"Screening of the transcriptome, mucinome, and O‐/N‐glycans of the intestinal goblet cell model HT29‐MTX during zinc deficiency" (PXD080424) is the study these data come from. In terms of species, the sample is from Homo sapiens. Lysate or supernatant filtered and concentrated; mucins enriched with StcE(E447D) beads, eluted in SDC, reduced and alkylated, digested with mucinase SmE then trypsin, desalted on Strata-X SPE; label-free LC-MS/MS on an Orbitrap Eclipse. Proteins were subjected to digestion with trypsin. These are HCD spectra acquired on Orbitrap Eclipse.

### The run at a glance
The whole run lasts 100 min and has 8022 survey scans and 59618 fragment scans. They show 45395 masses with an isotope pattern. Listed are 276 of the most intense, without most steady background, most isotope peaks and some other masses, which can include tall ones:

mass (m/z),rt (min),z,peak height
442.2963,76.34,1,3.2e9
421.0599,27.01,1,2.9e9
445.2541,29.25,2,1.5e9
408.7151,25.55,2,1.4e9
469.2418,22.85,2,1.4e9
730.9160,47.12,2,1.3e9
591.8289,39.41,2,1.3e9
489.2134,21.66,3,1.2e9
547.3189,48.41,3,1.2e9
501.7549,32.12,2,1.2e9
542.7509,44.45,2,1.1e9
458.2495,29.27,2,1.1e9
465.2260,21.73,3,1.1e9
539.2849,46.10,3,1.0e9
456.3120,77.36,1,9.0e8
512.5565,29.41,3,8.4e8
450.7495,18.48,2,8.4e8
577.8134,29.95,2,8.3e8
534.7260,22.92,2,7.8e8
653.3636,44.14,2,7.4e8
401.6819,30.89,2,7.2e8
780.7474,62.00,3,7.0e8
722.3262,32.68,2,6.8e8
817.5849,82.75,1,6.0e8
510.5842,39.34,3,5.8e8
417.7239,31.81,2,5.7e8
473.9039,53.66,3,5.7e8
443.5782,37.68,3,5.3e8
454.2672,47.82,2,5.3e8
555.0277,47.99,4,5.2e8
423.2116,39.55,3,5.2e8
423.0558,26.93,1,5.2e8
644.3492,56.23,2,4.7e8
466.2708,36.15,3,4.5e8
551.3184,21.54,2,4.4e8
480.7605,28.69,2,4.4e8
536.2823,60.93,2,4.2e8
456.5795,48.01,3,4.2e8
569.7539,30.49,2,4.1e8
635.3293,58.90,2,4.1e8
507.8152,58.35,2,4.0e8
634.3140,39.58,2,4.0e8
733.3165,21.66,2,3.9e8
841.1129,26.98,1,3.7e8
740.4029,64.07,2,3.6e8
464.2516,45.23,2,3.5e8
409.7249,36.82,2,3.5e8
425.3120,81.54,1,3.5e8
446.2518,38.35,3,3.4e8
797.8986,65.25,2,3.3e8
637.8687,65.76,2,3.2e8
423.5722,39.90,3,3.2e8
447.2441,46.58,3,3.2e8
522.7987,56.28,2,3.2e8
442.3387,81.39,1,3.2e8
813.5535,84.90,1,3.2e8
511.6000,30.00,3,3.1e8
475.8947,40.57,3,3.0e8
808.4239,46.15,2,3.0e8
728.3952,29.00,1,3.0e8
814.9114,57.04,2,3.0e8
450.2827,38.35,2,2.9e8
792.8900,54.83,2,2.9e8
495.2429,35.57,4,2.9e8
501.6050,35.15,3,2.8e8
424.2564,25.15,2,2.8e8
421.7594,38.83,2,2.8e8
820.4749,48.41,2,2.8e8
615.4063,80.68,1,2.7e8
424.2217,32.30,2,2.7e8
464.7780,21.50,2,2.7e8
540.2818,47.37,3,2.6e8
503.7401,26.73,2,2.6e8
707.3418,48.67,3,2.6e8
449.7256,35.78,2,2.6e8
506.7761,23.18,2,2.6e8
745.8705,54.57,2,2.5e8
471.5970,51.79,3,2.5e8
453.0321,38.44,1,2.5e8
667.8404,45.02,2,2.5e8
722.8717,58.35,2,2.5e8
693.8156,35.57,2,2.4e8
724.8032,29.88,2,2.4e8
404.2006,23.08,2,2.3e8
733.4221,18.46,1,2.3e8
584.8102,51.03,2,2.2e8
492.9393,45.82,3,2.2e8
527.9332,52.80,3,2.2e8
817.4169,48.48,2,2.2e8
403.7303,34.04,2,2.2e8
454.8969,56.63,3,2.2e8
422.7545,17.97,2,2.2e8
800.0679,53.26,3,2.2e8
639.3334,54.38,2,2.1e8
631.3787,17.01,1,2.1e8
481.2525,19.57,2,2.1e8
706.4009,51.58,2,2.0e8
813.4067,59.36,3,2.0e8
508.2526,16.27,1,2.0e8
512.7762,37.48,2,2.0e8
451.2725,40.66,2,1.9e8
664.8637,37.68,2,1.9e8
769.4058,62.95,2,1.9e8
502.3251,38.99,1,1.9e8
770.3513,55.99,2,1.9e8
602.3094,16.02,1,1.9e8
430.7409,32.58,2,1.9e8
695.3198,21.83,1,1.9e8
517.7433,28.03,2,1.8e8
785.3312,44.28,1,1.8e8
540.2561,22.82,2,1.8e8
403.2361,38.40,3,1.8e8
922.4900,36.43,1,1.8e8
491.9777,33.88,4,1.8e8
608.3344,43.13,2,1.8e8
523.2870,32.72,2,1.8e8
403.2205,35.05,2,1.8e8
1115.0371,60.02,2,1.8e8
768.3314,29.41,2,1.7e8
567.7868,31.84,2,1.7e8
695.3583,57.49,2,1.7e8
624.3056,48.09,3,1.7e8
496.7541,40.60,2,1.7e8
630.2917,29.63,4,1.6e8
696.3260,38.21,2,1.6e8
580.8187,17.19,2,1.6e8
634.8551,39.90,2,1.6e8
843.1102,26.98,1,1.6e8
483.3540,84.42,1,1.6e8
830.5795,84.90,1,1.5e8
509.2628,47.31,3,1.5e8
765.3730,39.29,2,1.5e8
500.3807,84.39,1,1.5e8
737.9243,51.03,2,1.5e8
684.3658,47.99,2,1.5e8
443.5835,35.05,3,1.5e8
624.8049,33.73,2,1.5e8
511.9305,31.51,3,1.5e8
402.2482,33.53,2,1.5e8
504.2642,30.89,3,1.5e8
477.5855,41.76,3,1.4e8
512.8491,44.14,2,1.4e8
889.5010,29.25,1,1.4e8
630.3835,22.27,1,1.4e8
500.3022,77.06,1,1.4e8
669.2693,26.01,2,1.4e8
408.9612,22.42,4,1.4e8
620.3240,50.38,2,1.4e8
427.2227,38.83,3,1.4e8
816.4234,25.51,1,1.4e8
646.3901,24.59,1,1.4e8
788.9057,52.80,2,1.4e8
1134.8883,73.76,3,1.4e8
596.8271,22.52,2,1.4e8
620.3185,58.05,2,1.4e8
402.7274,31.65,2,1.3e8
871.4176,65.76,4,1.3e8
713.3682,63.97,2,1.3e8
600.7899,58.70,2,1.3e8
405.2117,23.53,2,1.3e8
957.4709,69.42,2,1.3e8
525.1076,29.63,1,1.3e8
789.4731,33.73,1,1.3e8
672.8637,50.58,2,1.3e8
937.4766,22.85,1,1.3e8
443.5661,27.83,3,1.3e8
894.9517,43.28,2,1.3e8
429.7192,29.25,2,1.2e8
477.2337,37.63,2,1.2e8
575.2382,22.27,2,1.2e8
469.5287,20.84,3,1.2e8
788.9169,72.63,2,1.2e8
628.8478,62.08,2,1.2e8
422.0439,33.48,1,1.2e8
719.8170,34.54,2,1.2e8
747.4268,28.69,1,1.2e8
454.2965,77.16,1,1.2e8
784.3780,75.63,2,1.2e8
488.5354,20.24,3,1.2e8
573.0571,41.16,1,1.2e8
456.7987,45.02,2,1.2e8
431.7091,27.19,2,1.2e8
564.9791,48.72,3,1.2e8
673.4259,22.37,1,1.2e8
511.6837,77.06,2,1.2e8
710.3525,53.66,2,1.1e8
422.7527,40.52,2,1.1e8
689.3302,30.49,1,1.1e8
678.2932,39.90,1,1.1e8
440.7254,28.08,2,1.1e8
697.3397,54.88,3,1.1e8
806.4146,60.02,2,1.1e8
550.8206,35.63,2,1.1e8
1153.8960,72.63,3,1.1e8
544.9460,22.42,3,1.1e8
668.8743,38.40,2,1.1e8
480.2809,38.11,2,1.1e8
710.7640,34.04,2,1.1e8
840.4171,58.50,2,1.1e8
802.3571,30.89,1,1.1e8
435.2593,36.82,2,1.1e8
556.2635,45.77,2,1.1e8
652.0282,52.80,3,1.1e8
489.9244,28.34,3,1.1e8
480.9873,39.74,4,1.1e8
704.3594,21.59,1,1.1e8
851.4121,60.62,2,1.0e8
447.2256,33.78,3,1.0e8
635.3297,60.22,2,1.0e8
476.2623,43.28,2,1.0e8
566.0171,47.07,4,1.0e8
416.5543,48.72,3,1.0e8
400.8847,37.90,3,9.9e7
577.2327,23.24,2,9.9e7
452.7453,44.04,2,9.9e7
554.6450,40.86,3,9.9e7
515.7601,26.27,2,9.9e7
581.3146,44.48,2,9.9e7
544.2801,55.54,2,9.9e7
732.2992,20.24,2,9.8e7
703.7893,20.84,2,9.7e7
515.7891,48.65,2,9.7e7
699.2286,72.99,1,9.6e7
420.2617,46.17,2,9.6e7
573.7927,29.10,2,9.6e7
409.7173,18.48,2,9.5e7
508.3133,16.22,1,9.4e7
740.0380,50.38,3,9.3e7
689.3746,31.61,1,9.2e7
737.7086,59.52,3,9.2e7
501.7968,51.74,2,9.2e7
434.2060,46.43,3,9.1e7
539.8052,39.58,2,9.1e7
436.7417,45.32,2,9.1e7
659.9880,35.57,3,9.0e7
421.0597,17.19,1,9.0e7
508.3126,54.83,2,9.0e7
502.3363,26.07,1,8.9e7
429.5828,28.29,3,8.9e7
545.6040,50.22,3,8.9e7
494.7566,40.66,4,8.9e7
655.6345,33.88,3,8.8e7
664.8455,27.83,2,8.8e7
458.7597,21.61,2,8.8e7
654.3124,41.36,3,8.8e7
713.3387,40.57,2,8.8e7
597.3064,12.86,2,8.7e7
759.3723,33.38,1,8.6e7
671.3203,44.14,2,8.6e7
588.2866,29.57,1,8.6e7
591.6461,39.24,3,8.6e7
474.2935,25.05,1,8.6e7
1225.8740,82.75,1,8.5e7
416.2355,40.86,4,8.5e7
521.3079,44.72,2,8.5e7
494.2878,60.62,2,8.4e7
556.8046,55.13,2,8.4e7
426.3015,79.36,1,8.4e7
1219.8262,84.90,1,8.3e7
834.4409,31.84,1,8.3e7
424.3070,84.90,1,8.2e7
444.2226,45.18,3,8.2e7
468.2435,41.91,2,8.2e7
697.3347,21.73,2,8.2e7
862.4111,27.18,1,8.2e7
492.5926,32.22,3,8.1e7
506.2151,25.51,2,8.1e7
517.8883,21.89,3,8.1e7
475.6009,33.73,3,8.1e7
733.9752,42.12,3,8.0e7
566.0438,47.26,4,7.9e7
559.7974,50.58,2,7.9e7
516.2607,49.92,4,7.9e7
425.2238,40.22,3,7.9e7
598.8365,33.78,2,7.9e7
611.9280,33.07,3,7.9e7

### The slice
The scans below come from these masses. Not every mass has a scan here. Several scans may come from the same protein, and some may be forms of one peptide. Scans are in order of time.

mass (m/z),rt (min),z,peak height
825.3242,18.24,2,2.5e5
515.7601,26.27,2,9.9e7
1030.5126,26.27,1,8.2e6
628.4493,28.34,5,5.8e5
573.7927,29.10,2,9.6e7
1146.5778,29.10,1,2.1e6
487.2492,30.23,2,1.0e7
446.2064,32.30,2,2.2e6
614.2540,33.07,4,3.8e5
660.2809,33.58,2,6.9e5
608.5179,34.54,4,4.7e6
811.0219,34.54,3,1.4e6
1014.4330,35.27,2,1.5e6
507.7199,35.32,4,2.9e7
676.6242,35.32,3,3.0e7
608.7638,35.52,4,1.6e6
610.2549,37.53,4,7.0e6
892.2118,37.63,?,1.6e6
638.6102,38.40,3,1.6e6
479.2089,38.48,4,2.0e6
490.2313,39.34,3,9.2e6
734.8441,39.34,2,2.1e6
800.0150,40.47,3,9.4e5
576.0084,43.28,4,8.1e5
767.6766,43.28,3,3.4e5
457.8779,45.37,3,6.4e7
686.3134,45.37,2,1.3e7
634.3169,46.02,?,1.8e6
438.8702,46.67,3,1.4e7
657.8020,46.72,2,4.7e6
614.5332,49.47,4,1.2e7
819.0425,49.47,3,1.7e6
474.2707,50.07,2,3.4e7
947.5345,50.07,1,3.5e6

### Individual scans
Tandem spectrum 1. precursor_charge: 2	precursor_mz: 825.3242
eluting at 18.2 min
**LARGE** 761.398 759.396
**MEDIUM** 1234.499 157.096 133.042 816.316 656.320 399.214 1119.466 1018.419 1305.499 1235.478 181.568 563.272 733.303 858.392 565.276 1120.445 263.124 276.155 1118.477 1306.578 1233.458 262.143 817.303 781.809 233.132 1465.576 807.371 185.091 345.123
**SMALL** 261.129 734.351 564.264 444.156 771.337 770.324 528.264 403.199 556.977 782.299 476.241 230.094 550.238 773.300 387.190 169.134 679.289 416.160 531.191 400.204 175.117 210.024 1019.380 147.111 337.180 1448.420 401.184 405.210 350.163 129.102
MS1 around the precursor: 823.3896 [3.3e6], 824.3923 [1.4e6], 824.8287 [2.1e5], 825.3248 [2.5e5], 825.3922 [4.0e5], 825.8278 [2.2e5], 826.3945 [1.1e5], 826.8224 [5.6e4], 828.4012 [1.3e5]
Peak assignments: 133.042: imm C(cam), 157.096: a_2, 175.117: y_1, 185.091: b_2, 345.123: b_3, 399.214: y_3, 416.160: b_4, 444.156: int. PC(cam)AD, 528.264: y_4, 531.191: b_5, 656.320: y_5, 771.337: y_6, 773.300: y_13-17^2, 781.809: y_13^2, 816.316: parent-18^2, 858.392: y_7, 1018.419: y_8, 1119.466: y_9, 1234.499: y_10, 1305.499: y_11, 1465.576: y_12
Candidates:
* SPC(cam)ADTC(cam)SN(deam)QEHSR (0.98)
Source protein: Mucin-5AC (MUC5AC, P98088)

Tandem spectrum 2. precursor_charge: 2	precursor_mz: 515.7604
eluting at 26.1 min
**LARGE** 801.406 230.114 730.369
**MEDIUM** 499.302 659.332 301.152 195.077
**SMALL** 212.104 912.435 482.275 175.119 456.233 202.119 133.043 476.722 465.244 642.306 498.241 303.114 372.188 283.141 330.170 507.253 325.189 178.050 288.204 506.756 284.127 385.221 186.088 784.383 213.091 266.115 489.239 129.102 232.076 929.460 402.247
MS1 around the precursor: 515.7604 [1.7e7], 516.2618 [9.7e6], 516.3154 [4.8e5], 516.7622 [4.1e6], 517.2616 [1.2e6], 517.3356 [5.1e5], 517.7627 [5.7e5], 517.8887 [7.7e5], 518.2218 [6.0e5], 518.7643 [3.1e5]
Peak assignments: 133.043: imm C(cam), 175.119: y_1, 202.119: a_2, 212.104: b_2-18, 213.091: b_2-17, 230.114: b_2, 232.076: int. AC(cam), 283.141: b_3-18, 284.127: b_3-17, 288.204: y_2, 301.152: b_3, 303.114: int. AAC(cam), 325.189: int. PNI, 330.170: y_5^2, 372.188: b_4, 385.221: y_3-17, 402.247: y_3, 482.275: y_4-17, 499.302: y_4, 506.756: parent-18^2, 507.253: parent-18^2 iso1, 642.306: y_5-17, 659.332: y_5, 730.369: y_6, 784.383: y_7-17, 801.406: y_7, 912.435: y_8-17, 929.460: y_8
Candidates:
* TQAAC(cam)PNIR (0.99)
Source protein: Mucin-5AC (MUC5AC, P98088)

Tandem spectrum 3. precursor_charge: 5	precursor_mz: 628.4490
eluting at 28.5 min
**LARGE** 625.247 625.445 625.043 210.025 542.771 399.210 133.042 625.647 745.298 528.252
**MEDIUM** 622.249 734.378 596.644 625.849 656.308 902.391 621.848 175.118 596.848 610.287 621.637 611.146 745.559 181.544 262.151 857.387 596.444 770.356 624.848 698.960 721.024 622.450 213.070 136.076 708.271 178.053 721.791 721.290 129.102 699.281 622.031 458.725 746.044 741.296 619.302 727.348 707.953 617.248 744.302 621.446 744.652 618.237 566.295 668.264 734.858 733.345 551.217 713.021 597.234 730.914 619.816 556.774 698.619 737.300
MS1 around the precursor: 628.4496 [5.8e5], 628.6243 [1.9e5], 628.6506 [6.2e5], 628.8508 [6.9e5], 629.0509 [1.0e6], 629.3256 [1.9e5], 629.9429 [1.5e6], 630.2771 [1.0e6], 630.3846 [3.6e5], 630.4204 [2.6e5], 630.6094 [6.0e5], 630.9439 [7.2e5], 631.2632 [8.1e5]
Compared with scan 1, this peptide measures about 1488.57 Da heavier. Shared peaks include that scan's y_1, y_3, y_4 and y_5.
Peak assignments: 133.042: a_1, 136.076: imm Y, 175.118: y_1, 262.151: y_2, 399.210: y_3, 528.252: y_4, 551.217: y_9-17^2, 596.444: y_24^5, 596.644: y_24^5 iso1, 596.848: y_24^5 iso2, 617.248: y_10^2, 624.848: parent-18^5, 625.043: parent-17^5, 625.247: parent-17^5 iso1, 625.445: parent-17^5 iso2, 625.647: parent-17^5 iso3, 656.308: y_5, 698.619: y_17^3, 698.960: y_17^3 iso1, 744.302: y_18^3, 770.356: y_6, 857.387: y_7
Candidates:
* C(cam)PNNMQYHEC(cam)RSPC(cam)ADTC(cam)SNQEHSR (0.90)
Source protein: Mucin-5AC (MUC5AC, P98088)

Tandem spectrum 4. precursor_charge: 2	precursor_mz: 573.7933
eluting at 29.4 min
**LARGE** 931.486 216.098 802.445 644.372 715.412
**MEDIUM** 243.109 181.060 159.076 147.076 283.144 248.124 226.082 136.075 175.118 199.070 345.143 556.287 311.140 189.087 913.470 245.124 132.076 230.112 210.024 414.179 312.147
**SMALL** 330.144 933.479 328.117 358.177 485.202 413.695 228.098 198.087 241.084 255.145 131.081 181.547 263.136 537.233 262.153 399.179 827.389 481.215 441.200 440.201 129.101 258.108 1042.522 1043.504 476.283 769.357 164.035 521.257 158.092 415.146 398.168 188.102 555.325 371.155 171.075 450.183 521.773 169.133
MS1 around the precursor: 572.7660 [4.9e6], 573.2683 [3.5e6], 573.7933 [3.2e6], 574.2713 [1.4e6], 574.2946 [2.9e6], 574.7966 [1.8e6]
Peak assignments: 131.081: int. SA-28, 158.092: y_1-17, 159.076: int. SA, 175.118: y_1, 188.102: a_2, 198.087: b_2-18, 199.070: b_2-17, 216.098: b_2, 230.112: int. SAA, 245.124: y_2-17, 258.108: int. QE, 262.153: y_2, 328.117: b_3-17, 345.143: b_3, 415.146: b_4-17, 476.283: y_4, 485.202: b_5-18, 555.325: y_5-18, 644.372: y_6, 715.412: y_7, 802.445: y_8, 913.470: y_9-18, 931.486: y_9, 1042.522: y_10-17
Candidates:
* SQESAAPTLSR (0.99)
Source protein: Mucin-5AC (MUC5AC, P98088)

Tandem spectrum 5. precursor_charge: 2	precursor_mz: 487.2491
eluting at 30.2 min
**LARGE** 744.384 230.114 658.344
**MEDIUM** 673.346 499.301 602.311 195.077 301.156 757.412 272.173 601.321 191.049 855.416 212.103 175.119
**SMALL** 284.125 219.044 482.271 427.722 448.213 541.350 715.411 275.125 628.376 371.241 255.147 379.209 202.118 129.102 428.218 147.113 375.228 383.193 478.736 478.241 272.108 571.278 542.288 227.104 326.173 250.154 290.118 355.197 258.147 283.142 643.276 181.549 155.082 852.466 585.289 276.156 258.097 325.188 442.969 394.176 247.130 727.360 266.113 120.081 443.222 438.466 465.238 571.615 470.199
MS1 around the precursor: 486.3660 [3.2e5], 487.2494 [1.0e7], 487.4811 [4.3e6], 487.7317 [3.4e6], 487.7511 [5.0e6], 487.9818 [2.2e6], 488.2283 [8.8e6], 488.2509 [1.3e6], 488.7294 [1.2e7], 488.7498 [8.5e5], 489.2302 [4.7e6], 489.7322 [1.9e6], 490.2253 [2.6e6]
Compared with scan 2, the neutral mass is about 57.02 Da lighter. Shared peaks include that scan's b_2, y_1 and y_4. Shifted by that mass: scan 2's y_5 to 602.311, y_6 to 673.346, y_7 to 744.384.
Peak assignments: 175.119: y_1, 202.118: a_2, 212.103: b_2-18, 230.114: b_2, 250.154: y_4^2, 272.108: int. ACP, 283.142: b_3-18, 284.125: b_3-17, 325.188: int. PNI, 478.241: parent-18^2, 478.736: parent-17^2, 482.271: y_4-17, 499.301: y_4, 585.289: y_5-17, 602.311: y_5, 673.346: y_6, 727.360: y_7-17, 744.384: y_7, 855.416: y_8-17
Candidates:
* TQAACPNIR (0.99)
Source protein: Mucin-5AC (MUC5AC, P98088)

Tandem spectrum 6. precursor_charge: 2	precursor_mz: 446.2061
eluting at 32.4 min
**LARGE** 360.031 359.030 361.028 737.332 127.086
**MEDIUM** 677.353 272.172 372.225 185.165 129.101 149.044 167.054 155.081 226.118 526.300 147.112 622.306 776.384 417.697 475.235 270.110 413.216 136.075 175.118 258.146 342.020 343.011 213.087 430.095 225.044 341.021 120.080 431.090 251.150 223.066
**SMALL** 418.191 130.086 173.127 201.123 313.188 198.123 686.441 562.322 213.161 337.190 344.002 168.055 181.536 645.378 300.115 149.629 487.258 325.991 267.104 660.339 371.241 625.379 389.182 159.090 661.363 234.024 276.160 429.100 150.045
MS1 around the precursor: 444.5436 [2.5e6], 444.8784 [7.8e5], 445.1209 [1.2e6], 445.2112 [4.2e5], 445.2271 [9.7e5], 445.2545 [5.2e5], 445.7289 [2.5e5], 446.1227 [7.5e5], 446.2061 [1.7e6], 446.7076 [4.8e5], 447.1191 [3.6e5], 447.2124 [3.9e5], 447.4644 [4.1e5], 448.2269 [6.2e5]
Peak assignments: 120.080: imm F, 127.086: a_2, 129.101: y_1-18, 130.086: y_1-17, 147.112: y_1, 155.081: b_2, 258.146: y_2-17, 270.110: b_3, 372.225: y_3, 417.697: y_7^2, 475.235: y_4, 622.306: y_5, 737.332: y_6
Candidates:
* GPDFCPQK (0.99)
Source protein: Mucin-5AC (MUC5AC, P98088)

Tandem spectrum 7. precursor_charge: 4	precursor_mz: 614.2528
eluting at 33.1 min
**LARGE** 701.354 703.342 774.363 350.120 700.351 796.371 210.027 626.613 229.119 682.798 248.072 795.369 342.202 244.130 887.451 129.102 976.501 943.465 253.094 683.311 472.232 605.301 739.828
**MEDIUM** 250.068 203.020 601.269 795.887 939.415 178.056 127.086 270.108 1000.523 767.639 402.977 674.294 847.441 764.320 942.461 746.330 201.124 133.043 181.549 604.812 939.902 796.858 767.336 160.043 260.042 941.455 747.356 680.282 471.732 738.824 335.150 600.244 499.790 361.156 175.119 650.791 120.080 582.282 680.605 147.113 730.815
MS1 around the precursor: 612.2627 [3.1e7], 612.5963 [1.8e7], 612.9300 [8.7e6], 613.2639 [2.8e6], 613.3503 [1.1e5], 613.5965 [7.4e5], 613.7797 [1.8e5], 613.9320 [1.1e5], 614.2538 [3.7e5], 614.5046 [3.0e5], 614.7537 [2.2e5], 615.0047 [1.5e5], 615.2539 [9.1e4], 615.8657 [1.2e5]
Peak assignments: 120.080: imm F, 127.086: a_2, 133.043: imm C(cam), 175.119: y_1, 270.108: b_3, 335.150: y_2, 764.320: y_5
Candidates:
* GPDFC(cam)PQKC(cam)PNNM(ox)QYHEC(cam)R (0.60)
Source protein: Mucin-5AC (MUC5AC, P98088), if the peptide is right

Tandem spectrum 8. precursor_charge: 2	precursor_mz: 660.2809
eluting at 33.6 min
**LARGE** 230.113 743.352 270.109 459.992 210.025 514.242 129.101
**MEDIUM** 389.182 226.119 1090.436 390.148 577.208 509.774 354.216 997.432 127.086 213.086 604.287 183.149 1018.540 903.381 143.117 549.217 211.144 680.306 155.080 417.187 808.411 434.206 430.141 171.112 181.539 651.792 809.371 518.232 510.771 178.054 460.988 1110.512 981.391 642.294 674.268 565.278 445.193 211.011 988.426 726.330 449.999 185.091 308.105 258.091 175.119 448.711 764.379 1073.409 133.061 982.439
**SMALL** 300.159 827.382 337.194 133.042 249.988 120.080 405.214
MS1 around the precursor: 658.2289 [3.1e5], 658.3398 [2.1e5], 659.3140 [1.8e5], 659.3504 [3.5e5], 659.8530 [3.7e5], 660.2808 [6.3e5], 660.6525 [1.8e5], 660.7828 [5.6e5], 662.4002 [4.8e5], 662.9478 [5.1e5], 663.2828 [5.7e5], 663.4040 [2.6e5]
Against scan 6, the neutral mass is about 428.15 Da heavier. Recurring here: scan 6's b_2 and b_3. Moved by the same mass: scan 6's y_4 to 903.381 (y_7 here).
Peak assignments: 120.080: imm F, 127.086: a_2, 133.042: imm C(cam), 133.061: y_1, 155.080: b_2, 213.086: y_2-17, 230.113: y_2, 270.109: b_3, 354.216: int. PQK, 390.148: y_3, 514.242: int. C(cam)PQK, 518.232: y_4, 577.208: b_5, 674.268: b_6, 726.330: y_6-17, 743.352: y_6, 903.381: y_7, 1073.409: b_9-17, 1090.436: b_9
Candidates:
* GPDFC(cam)PQKC(cam)PN (0.99)
Source protein: Mucin-5AC (MUC5AC, P98088)

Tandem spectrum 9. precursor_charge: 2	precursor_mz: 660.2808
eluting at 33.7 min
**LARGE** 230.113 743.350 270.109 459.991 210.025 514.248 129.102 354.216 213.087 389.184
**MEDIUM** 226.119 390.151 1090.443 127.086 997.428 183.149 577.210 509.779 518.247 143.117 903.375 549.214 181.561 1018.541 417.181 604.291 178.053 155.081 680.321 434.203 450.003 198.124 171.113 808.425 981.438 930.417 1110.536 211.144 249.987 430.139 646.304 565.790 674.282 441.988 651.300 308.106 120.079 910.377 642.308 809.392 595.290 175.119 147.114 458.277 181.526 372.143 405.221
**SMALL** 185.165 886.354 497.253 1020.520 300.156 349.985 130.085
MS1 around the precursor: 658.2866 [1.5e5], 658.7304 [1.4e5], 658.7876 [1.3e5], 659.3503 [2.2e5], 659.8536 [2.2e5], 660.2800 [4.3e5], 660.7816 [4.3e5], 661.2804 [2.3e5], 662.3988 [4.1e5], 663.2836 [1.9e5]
The same precursor as scan 8 and at about the same time. Shared peaks include scan 8's b_2, b_3, b_5, b_9, y_2, y_3, y_6 and y_7.
Peak assignments: 120.079: imm F, 127.086: a_2, 155.081: b_2, 213.087: y_2-17, 230.113: y_2, 270.109: b_3, 354.216: int. PQK, 389.184: a_4, 390.151: y_3, 417.181: b_4, 514.248: int. C(cam)PQK, 518.247: y_4, 549.214: a_5, 577.210: b_5, 646.304: y_5, 743.350: y_6, 886.354: y_7-17, 903.375: y_7, 930.417: b_8, 1090.443: b_9
Candidates:
* GPDFC(cam)PQKC(cam)PN (0.99)
Source protein: Mucin-5AC (MUC5AC, P98088)

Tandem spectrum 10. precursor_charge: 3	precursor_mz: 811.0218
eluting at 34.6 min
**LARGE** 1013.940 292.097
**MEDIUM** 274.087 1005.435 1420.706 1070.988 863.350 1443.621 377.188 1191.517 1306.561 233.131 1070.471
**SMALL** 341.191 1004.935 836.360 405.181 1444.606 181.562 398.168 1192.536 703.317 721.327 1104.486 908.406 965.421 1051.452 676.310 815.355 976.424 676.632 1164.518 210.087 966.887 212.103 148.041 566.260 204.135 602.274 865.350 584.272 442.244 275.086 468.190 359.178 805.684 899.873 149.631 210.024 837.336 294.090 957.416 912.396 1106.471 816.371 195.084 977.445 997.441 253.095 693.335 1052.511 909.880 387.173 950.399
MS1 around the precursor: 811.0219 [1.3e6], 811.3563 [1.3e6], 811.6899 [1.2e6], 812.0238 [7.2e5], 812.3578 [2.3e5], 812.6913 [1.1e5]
Peak assignments: 204.135: y_2, 212.103: int. PN, 253.095: int. HD, 274.087: b_3-18, 292.097: b_3, 341.191: y_3, 377.188: a_4, 387.173: b_4-18, 398.168: int. PNGE, 405.181: b_4, 442.244: y_4, 584.272: y_5-18, 602.274: y_5, 703.317: y_6, 815.355: y_15^2, 863.350: y_7, 899.873: y_17-17^2, 908.406: y_17^2, 965.421: y_18^2, 976.424: y_8, 1004.935: y_19-18^2, 1005.435: y_19-17^2, 1013.940: y_19^2, 1070.471: y_20^2, 1104.486: y_10, 1191.517: y_11, 1306.561: y_12, 1443.621: y_13
Candidates:
* GSM(ox)IPNGESVHDSGAIC(cam)TC(cam)THGK (0.99)
Source protein: Mucin-5AC (MUC5AC, P98088)

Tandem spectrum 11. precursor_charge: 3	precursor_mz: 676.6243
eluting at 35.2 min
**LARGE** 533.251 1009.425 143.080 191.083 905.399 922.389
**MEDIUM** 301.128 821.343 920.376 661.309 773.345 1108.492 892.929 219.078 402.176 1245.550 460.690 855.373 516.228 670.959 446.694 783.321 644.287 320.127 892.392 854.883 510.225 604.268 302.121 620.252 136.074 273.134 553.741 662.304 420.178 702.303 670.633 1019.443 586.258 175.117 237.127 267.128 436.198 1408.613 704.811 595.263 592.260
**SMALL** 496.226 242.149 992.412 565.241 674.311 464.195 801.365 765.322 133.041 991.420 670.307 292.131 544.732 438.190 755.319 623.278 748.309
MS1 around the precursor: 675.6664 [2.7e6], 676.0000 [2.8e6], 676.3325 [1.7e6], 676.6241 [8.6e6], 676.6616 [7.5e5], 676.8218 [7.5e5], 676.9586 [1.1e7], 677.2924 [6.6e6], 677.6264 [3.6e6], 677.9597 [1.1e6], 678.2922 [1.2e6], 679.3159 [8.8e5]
Peak assignments: 136.074: imm Y, 175.117: y_1, 191.083: a_2, 219.078: b_2, 267.128: y_4^2, 273.134: int. YH-28, 292.131: a_3, 301.128: int. YH, 302.121: b_3-18, 320.127: b_3, 402.176: int. TYH, 436.198: y_3, 438.190: int. HYH, 460.690: b_7^2, 464.195: int. YHY, 510.225: b_8^2, 516.228: y_4-17, 533.251: y_4, 544.732: b_9-18^2, 553.741: b_9^2, 565.241: int. TYHY, 592.260: a_5, 595.263: b_10-18^2, 604.268: b_10^2, 620.252: b_5, 623.278: y_10^2, 644.287: y_5-17, 661.309: y_5, 704.811: y_11^2, 748.309: b_12^2, 755.319: a_6, 773.345: y_12^2, 783.321: b_6, 821.343: y_6, 905.399: y_14^2, 920.376: b_7, 922.389: y_7, 991.420: y_8-18, 1009.425: y_8, 1019.443: b_8, 1108.492: y_9, 1245.550: y_10, 1408.613: y_11
Candidates:
* SMTYHYHVSTC(cam)QPTC(cam)R (0.99)
Source protein: Mucin-5AC (MUC5AC, P98088)

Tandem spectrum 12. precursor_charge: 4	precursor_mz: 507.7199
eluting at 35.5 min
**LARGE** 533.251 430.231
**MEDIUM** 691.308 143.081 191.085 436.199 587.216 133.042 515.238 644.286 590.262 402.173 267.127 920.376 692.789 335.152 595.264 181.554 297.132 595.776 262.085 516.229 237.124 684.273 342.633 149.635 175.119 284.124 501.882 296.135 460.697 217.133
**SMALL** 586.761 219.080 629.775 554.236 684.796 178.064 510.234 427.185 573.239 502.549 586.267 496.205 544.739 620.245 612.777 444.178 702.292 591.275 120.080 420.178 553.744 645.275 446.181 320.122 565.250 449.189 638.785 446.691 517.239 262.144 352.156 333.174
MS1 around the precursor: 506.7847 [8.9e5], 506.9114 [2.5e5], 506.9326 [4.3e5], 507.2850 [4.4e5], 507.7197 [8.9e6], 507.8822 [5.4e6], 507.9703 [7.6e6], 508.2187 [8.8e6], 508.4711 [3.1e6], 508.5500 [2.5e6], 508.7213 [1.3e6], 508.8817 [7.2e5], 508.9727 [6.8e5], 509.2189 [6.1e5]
The same neutral mass as scan 11, in a different charge state and at about the same time. Recurring here: that scan's b_7, b_7^2, b_8^2, b_9^2, y_1, y_3, y_4 and y_4^2.
Peak assignments: 133.042: imm C(cam), 175.119: y_1, 191.085: a_2, 219.080: b_2, 262.085: int. TC(cam), 267.127: y_4^2, 320.122: b_3, 335.152: y_2, 402.173: y_6-18^2, 436.199: y_3, 460.697: b_7^2, 496.205: y_8-18^2, 510.234: b_8^2, 515.238: y_4-18, 516.229: y_4-17, 533.251: y_4, 544.739: b_9-18^2, 553.744: b_9^2, 565.250: b_14^3, 595.264: b_10-18^2, 620.245: b_5, 644.286: y_5-17, 684.273: b_11^2, 920.376: b_7
Candidates:
* SMTYHYHVSTC(cam)QPTC(cam)R (0.99)
Source protein: Mucin-5AC (MUC5AC, P98088)
Probably mixed in: TGHMC(cam)PFTC(cam)PADK/3 at m/z 507.88, with 296.135: b_3, 430.231: y_4, 590.262: y_5, 691.308: y_6

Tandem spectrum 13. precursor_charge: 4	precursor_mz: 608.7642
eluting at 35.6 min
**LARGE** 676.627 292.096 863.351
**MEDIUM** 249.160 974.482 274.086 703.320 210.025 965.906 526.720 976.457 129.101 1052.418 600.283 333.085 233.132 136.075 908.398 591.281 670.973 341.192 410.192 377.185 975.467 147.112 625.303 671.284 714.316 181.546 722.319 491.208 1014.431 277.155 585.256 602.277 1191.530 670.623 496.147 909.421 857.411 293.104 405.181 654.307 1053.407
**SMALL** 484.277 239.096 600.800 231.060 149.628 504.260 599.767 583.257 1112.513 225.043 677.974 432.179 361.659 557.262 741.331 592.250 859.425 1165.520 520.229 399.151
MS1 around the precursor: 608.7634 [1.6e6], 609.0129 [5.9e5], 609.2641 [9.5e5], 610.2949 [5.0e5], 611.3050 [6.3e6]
Relative to scan 10, this peptide measures about 0.98 Da heavier. The peaks in common include scan 10's b_3, b_4, y_3, y_5, y_6, y_7, y_11 and y_17^2. Moved by the same mass, divided by the ion's charge: that scan's y_18^2 to 965.906, y_19^2 to 1014.431.
Peak assignments: 129.101: y_1-18, 147.112: y_1, 274.086: b_3-18, 292.096: b_3, 341.192: y_3, 377.185: a_4, 399.151: int. PN(deam)GE, 405.181: b_4, 432.179: y_7^2, 585.256: y_5-17, 602.277: y_5, 676.627: y_19^3, 703.320: y_6, 714.316: y_20^3, 722.319: y_13^2, 863.351: y_7, 908.398: y_17^2, 965.906: y_18^2, 1014.431: y_19^2, 1191.530: y_11
Candidates:
* GSM(ox)IPN(deam)GESVHDSGAIC(cam)TC(cam)THGK (0.98)
Source protein: Mucin-5AC (MUC5AC, P98088)

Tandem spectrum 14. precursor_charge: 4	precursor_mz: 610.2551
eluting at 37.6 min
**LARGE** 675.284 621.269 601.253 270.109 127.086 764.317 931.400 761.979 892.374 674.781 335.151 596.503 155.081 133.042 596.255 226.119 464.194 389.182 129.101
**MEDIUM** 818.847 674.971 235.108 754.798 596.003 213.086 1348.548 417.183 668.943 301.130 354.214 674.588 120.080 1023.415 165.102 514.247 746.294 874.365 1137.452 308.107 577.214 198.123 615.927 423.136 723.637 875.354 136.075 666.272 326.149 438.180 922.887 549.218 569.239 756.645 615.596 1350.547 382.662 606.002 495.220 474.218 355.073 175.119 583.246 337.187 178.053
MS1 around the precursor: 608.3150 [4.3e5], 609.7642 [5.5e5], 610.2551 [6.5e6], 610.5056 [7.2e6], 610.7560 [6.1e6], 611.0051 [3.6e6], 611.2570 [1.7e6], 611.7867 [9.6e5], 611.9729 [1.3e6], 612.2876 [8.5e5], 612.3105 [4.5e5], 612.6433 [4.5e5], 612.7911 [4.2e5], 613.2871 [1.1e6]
Relative to scan 8, this peptide measures about 1118.44 Da heavier. The peaks in common include scan 8's b_2, b_3 and b_5. Shifted by that mass: that scan's y_2 to 1348.548 (y_10 here).
Peak assignments: 120.080: imm F, 127.086: a_2, 133.042: imm C(cam), 136.075: imm Y, 155.081: b_2, 175.119: y_1, 198.123: int. PQ-28, 213.086: int. PD, 226.119: int. PQ, 270.109: b_3, 301.130: y_4^2, 308.107: int. FC(cam), 326.149: int. PNN, 335.151: y_2, 354.214: int. PQK, 382.662: y_5^2, 389.182: a_4, 417.183: b_4, 423.136: int. DFC(cam), 438.180: y_6-17^2, 464.194: y_3, 514.247: int. C(cam)PQK, 549.218: a_5, 569.239: y_8^2, 577.214: b_5, 583.246: y_4-18, 596.003: y_18^4, 596.255: y_18^4 iso1, 596.503: y_18^4 iso2, 601.253: y_4, 606.002: parent-17^4, 621.269: y_14^3, 666.272: y_10-17^2, 674.781: y_10^2, 723.637: y_16^3, 754.798: y_11^2, 761.979: y_17^3, 764.317: y_5, 818.847: y_12^2, 874.365: y_6-18, 875.354: y_6-17, 892.374: y_6, 922.887: y_14-17^2, 931.400: y_14^2, 1023.415: y_7, 1137.452: y_8, 1348.548: y_10
Candidates:
* GPDFC(cam)PQKC(cam)PNNMQYHEC(cam)R (0.99)
Source protein: Mucin-5AC (MUC5AC, P98088)

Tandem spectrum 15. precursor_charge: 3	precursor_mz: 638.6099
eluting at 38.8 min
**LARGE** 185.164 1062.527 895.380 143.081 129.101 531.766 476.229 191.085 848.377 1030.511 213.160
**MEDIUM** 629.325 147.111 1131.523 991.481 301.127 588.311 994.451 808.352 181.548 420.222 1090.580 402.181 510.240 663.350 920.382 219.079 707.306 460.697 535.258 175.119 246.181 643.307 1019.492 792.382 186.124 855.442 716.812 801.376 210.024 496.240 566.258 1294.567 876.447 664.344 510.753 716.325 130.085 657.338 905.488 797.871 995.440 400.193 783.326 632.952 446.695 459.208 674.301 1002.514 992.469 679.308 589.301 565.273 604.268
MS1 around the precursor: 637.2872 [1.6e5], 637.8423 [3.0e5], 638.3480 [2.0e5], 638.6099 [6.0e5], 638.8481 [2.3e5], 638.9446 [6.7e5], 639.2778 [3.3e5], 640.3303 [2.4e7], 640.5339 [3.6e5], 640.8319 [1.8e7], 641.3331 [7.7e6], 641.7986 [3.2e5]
Against scan 12, the neutral mass is about 114.04 Da lighter. Recurring here: that scan's b_2, b_7, b_7^2 and y_1.
Peak assignments: 175.119: y_1, 191.085: a_2, 219.079: b_2, 402.181: int. TYH, 459.208: y_4-17, 460.697: b_7^2, 476.229: y_4, 566.258: y_10^2, 604.268: b_10^2, 707.306: y_6, 716.325: y_12^2, 783.326: b_6, 808.352: y_7, 848.377: y_14^2, 895.380: y_8, 920.382: b_7, 994.451: y_9, 1131.523: y_10, 1294.567: y_11
Candidates:
* SMTYHYHVSTCQPTCR (0.99)
Source protein: Mucin-5AC (MUC5AC, P98088)

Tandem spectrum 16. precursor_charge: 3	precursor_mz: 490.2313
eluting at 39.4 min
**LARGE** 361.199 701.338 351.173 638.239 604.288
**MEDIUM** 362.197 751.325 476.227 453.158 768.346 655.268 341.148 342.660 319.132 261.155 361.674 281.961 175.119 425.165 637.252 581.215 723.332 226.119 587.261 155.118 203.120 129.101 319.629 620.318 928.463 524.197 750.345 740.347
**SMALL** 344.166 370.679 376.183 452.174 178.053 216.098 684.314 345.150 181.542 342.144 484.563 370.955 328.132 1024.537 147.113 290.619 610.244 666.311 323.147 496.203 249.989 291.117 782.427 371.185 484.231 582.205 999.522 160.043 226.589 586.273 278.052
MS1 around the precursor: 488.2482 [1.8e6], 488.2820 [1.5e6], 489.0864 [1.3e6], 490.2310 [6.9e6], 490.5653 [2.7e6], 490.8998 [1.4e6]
Peak assignments: 175.119: y_1, 226.119: int. PQ, 226.589: b_4-18^2, 290.619: b_6-18^2, 319.132: b_7-18^2, 323.147: int. HAGG, 328.132: b_7^2, 341.148: int. PQD, 342.660: y_5-17^2, 344.166: y_2-17, 351.173: y_5^2, 361.199: y_2, 452.174: b_4-18, 453.158: b_4-17, 476.227: y_3, 484.231: parent-18^3, 484.563: parent-17^3, 524.197: b_5-17, 581.215: b_6-17, 586.273: y_4-18, 587.261: y_4-17, 604.288: y_4, 637.252: b_7-18, 638.239: b_7-17, 655.268: b_7, 684.314: y_5-17, 701.338: y_5, 750.345: b_8-18, 751.325: b_8-17, 768.346: b_8, 928.463: y_8
Candidates:
* QCTHAGGLPQDWR (0.99)
Source protein: Mucin-5AC (MUC5AC, P98088)

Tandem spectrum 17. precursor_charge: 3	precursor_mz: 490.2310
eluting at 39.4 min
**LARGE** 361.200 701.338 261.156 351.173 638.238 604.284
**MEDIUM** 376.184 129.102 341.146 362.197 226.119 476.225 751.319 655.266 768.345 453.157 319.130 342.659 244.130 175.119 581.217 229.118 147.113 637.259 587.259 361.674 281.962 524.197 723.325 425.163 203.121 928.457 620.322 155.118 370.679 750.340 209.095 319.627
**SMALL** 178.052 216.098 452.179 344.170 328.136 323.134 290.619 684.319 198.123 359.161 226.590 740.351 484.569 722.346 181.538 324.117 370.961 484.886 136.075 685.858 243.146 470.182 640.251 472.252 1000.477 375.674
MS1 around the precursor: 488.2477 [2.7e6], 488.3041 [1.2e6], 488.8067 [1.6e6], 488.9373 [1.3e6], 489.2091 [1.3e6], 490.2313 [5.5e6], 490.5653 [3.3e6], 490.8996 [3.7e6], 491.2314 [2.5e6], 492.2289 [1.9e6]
Same precursor as scan 16 and at about the same time. Shared peaks include that scan's b_8, y_1, y_2, y_3, y_4, y_5, y_5^2 and y_8.
Peak assignments: 175.119: y_1, 198.123: int. PQ-28, 226.119: int. PQ, 226.590: b_4-18^2, 290.619: b_6-18^2, 319.130: b_7-18^2, 328.136: b_7^2, 341.146: int. PQD, 342.659: y_5-17^2, 344.170: y_2-17, 351.173: y_5^2, 361.200: y_2, 375.674: b_8-18^2, 453.157: b_4-17, 470.182: b_4, 476.225: y_3, 524.197: b_5-17, 581.217: b_6-17, 587.259: y_4-17, 604.284: y_4, 637.259: b_7-18, 638.238: b_7-17, 655.266: b_7, 684.319: y_5-17, 701.338: y_5, 740.351: a_8, 750.340: b_8-18, 751.319: b_8-17, 768.345: b_8, 928.457: y_8
Candidates:
* QCTHAGGLPQDWR (0.99)
Source protein: Mucin-5AC (MUC5AC, P98088)

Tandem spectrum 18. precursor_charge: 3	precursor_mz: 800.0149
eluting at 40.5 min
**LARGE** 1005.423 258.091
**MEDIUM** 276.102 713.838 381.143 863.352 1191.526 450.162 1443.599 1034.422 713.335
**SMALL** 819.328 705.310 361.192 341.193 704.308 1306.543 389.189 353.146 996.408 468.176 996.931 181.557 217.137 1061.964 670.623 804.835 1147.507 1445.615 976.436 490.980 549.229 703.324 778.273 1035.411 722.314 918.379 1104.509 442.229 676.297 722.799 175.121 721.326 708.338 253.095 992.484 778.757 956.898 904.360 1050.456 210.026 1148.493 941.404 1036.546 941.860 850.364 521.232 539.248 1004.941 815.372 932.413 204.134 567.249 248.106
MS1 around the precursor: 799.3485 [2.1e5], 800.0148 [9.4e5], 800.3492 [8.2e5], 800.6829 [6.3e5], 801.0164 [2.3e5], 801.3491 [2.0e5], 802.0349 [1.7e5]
Compared with scan 10, this peptide measures about 33.02 Da lighter. Recurring here: that scan's y_6, y_7, y_8, y_10, y_11, y_12, y_13 and y_15^2.
Peak assignments: 204.134: y_2, 248.106: a_3, 253.095: int. HD, 258.091: b_3-18, 276.102: b_3, 341.193: y_3, 361.192: a_4, 381.143: int. PN(-nh3)GE, 389.189: b_4, 468.176: int. PN(-nh3)GES, 703.324: y_6, 722.314: y_13^2, 815.372: y_15^2, 863.352: y_7, 956.898: y_18^2, 976.436: y_8, 996.408: y_19-18^2, 996.931: y_19-17^2, 1005.423: y_19^2, 1061.964: y_20^2, 1104.509: y_10, 1191.526: y_11, 1306.543: y_12, 1443.599: y_13
Candidates:
* GSMIPN(-nh3)GESVHDSGAIC(cam)TC(cam)THGK (0.70)
Source protein: Mucin-5AC (MUC5AC, P98088), if the peptide is right

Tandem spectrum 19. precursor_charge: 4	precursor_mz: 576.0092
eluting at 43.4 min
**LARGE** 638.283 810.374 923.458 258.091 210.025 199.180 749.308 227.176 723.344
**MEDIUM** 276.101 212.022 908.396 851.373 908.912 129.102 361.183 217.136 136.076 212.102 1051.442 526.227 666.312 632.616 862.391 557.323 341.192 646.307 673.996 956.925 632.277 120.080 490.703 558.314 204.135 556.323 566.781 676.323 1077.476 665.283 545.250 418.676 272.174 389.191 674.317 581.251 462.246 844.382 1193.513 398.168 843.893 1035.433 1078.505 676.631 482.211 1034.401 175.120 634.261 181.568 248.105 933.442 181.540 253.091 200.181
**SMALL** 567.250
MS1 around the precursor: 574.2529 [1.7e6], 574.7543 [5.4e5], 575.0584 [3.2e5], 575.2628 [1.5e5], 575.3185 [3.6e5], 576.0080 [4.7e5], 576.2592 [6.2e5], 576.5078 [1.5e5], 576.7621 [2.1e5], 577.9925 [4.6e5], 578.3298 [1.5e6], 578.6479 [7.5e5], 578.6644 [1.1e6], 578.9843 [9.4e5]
Peak assignments: 129.102: y_1-18, 204.135: y_2, 248.105: a_3, 258.091: b_3-18, 276.101: b_3, 341.192: y_3, 389.191: b_4, 398.168: y_12^3, 545.250: y_5, 638.283: y_19^3, 646.307: y_6, 665.283: y_13^2, 749.308: y_7, 844.382: y_8-18, 851.373: y_17^2, 862.391: y_8, 908.396: y_18^2, 933.442: y_9, 956.925: y_19^2, 1077.476: y_11
Candidates:
* GSMIPNGESVHDSGAICTCTHGK (0.99)
Source protein: Mucin-5AC (MUC5AC, P98088)

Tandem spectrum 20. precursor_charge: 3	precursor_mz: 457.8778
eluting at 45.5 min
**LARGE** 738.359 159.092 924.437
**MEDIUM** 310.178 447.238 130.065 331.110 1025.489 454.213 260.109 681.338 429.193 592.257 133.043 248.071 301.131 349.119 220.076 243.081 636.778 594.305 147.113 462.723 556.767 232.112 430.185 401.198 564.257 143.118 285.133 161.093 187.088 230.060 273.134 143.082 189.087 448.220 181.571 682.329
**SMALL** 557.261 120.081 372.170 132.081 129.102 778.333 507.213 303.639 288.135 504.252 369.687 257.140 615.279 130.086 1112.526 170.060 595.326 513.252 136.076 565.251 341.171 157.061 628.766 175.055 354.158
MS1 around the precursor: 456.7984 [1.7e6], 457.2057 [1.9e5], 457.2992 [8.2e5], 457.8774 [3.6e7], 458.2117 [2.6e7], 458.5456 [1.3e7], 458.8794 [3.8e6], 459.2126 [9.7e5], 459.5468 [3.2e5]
Peak assignments: 120.081: imm F, 129.102: y_1-18, 130.086: y_1-17, 133.043: imm C(cam), 136.076: imm Y, 147.113: y_1, 159.092: imm W, 161.093: int. ST-28, 189.087: int. ST, 220.076: int. C(cam)S-28, 230.060: int. C(cam)S-18, 232.112: a_2, 248.071: int. C(cam)S, 260.109: b_2, 273.134: int. HY-28, 288.135: int. TW, 301.131: int. HY, 310.178: y_2, 331.110: int. C(cam)ST-18, 341.171: y_5^2, 349.119: int. C(cam)ST, 354.158: int. SFH-18, 369.687: y_6^2, 372.170: int. SFH, 429.193: int. GSFH, 447.238: y_3, 454.213: y_7-17^2, 462.723: y_7^2, 513.252: y_8^2, 556.767: y_9^2, 594.305: y_4, 636.778: y_10^2, 681.338: y_5, 738.359: y_6, 778.333: b_7, 924.437: y_7, 1025.489: y_8, 1112.526: y_9
Candidates:
* VC(cam)STWGSFHYK (0.99)
Source protein: Mucin-5AC (MUC5AC, P98088)

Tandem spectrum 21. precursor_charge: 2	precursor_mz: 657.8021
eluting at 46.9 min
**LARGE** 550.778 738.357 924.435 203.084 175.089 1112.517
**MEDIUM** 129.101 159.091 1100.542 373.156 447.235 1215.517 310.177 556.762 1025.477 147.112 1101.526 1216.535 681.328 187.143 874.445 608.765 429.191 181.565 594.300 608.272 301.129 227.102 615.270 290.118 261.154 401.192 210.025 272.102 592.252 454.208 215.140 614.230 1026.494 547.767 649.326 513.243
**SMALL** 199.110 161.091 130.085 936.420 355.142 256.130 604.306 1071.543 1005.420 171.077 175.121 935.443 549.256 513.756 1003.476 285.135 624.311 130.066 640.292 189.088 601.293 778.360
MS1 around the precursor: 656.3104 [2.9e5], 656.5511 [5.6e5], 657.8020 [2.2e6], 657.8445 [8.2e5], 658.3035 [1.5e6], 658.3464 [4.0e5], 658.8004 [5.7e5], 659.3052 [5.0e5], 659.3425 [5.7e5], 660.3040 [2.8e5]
Relative to scan 20, the neutral mass is about 57.02 Da lighter. The peaks in common include that scan's y_4, y_5, y_6, y_7, y_8, y_8^2, y_9 and y_9^2. Shifted by that mass, divided by the ion's charge: that scan's b_2 to 203.084, y_10^2 to 608.272.
Peak assignments: 129.101: y_1-18, 130.085: y_1-17, 147.112: y_1, 159.091: imm W, 161.091: int. ST-28, 171.077: int. ST-18, 175.089: a_2, 189.088: int. ST, 203.084: b_2, 272.102: b_3-18, 285.135: int. FH, 290.118: b_3, 301.129: int. HY, 310.177: y_2, 373.156: b_4-18, 429.191: int. GSFH, 447.235: y_3, 454.208: y_7-17^2, 513.243: y_8^2, 547.767: y_9-18^2, 556.762: y_9^2, 594.300: y_4, 608.272: y_10^2, 681.328: y_5, 738.357: y_6, 924.435: y_7, 1005.420: b_9, 1025.477: y_8, 1112.517: y_9, 1215.517: y_10
Candidates:
* VCSTWGSFHYK (0.99)
Source protein: Mucin-5AC (MUC5AC, P98088)

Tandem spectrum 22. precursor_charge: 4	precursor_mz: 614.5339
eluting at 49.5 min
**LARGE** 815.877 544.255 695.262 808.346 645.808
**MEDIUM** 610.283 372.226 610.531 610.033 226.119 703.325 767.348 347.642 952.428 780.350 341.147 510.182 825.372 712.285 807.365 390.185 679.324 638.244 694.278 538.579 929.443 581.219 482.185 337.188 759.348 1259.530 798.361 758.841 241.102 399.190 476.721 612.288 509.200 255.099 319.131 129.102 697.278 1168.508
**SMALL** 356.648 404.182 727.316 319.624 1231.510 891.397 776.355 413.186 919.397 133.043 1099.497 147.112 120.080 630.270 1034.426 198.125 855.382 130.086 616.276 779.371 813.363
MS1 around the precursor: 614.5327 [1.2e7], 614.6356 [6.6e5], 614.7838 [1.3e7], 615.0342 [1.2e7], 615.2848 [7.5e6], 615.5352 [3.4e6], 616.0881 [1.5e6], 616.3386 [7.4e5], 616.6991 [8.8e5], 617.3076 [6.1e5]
Peak assignments: 120.080: imm F, 129.102: y_1-18, 130.086: y_1-17, 133.043: imm C(cam), 147.112: y_1, 198.125: int. PQ-28, 226.119: int. PQ, 255.099: b_4-18^2, 319.131: b_6-18^2, 319.624: b_6-17^2, 341.147: int. PQD, 347.642: b_7-18^2, 356.648: b_7^2, 372.226: y_3, 404.182: b_8-18^2, 413.186: b_8^2, 509.200: b_4-18, 510.182: b_4-17, 544.255: y_13^3, 581.219: b_5-17, 610.033: parent-18^4, 610.283: parent-17^4, 610.531: parent-17^4 iso1, 638.244: b_6-17, 645.808: y_10^2, 679.324: y_5, 694.278: b_7-18, 695.262: b_7-17, 703.325: y_11^2, 712.285: b_7, 758.841: y_12-17^2, 759.348: y_12-17^2 iso1, 767.348: y_12^2, 776.355: y_20^3, 807.365: b_8-18, 808.346: b_8-17, 815.877: y_13^2, 825.372: b_8, 891.397: y_7, 929.443: y_16^2
Candidates:
* QC(cam)THAGGLPQDWRGPDFC(cam)PQK (0.99)
Source protein: Mucin-5AC (MUC5AC, P98088)

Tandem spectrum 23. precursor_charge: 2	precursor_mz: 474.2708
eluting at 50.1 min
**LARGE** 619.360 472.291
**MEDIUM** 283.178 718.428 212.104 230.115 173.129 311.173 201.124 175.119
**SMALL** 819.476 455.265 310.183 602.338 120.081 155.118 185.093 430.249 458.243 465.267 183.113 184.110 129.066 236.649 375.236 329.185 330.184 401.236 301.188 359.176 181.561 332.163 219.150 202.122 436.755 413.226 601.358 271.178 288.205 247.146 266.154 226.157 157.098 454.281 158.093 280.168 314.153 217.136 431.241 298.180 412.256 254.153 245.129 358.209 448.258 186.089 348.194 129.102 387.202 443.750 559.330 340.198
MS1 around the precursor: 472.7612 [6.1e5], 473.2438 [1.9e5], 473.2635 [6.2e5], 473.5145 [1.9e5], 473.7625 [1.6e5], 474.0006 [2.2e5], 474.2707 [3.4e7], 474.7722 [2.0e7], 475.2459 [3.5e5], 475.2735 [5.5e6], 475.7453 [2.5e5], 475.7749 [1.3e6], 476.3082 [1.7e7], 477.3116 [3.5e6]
Peak assignments: 120.081: imm F, 129.066: b_2, 157.098: int. PS-28, 158.093: y_1-17, 173.129: int. TV-28, 175.119: y_1, 183.113: int. TV-18, 185.093: int. PS, 201.124: int. TV, 202.122: a_3, 212.104: b_3-18, 217.136: int. FP-28, 219.150: int. VF-28, 230.115: b_3, 236.649: y_4^2, 245.129: int. FP, 247.146: int. VF, 271.178: y_2-17, 288.205: y_2, 301.188: a_4, 310.183: y_5^2, 311.173: b_4-18, 314.153: int. FPS-18, 329.185: b_4, 330.184: int. TVF-18, 332.163: int. FPS, 348.194: int. TVF, 358.209: y_3-17, 375.236: y_3, 401.236: y_7-18^2, 436.755: y_8-18^2, 454.281: y_4-18, 455.265: y_4-17, 458.243: b_5-18, 465.267: parent-18^2, 472.291: y_4, 602.338: y_5-17, 619.360: y_5, 718.428: y_6, 819.476: y_7
Candidates:
* GATVFPSLR (0.99)
Source protein: Mucin-5AC (MUC5AC, P98088)

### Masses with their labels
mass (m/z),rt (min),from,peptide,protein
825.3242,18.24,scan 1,SPC(cam)ADTC(cam)SN(deam)QEHSR,MUC5AC
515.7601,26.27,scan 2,TQAAC(cam)PNIR,MUC5AC
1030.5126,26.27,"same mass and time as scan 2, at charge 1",TQAAC(cam)PNIR,MUC5AC
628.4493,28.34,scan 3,C(cam)PNNMQYHEC(cam)RSPC(cam)ADTC(cam)SNQEHSR,MUC5AC
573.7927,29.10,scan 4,SQESAAPTLSR,MUC5AC
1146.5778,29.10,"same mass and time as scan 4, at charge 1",SQESAAPTLSR,MUC5AC
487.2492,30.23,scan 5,TQAACPNIR,MUC5AC
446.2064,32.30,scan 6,GPDFCPQK,MUC5AC
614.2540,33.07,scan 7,GPDFC(cam)PQKC(cam)PNNM(ox)QYHEC(cam)R (uncertain),"MUC5AC, if the peptide is right"
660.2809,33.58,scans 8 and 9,GPDFC(cam)PQKC(cam)PN,MUC5AC
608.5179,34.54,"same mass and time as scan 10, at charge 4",GSM(ox)IPNGESVHDSGAIC(cam)TC(cam)THGK,MUC5AC
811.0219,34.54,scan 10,GSM(ox)IPNGESVHDSGAIC(cam)TC(cam)THGK,MUC5AC
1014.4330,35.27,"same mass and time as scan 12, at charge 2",SMTYHYHVSTC(cam)QPTC(cam)R,MUC5AC
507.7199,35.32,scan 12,SMTYHYHVSTC(cam)QPTC(cam)R,MUC5AC
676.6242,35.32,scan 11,SMTYHYHVSTC(cam)QPTC(cam)R,MUC5AC
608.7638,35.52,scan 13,GSM(ox)IPN(deam)GESVHDSGAIC(cam)TC(cam)THGK,MUC5AC
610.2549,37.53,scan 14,GPDFC(cam)PQKC(cam)PNNMQYHEC(cam)R,MUC5AC
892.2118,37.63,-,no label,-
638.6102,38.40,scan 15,SMTYHYHVSTCQPTCR,MUC5AC
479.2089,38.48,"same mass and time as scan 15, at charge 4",SMTYHYHVSTCQPTCR,MUC5AC
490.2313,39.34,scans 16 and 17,QCTHAGGLPQDWR,MUC5AC
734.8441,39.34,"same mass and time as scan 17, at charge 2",QCTHAGGLPQDWR,MUC5AC
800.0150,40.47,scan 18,GSMIPN(-nh3)GESVHDSGAIC(cam)TC(cam)THGK (uncertain),"MUC5AC, if the peptide is right"
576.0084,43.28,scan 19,GSMIPNGESVHDSGAICTCTHGK,MUC5AC
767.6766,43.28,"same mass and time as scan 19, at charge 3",GSMIPNGESVHDSGAICTCTHGK,MUC5AC
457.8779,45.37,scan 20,VC(cam)STWGSFHYK,MUC5AC
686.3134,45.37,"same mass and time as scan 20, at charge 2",VC(cam)STWGSFHYK,MUC5AC
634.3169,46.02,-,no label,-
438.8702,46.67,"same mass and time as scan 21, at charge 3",VCSTWGSFHYK,MUC5AC
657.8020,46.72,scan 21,VCSTWGSFHYK,MUC5AC
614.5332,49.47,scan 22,QC(cam)THAGGLPQDWRGPDFC(cam)PQK,MUC5AC
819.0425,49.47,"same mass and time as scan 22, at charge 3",QC(cam)THAGGLPQDWRGPDFC(cam)PQK,MUC5AC
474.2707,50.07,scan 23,GATVFPSLR,MUC5AC
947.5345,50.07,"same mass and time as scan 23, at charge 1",GATVFPSLR,MUC5AC

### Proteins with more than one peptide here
- Scans 1, 2, 3, 4, 5, 6, 8, 9, 10, 11, 12, 13, 14, 15, 16, 17, 19, 20, 21, 22 and 23: 13 peptides of Mucin-5AC (MUC5AC, P98088). These scans cover residues 56-64, 80-90, 125-135, 317-362, 602-610, 707-722 and 767-789 of its 5654 residues. Scans 7 and 18 may belong here too.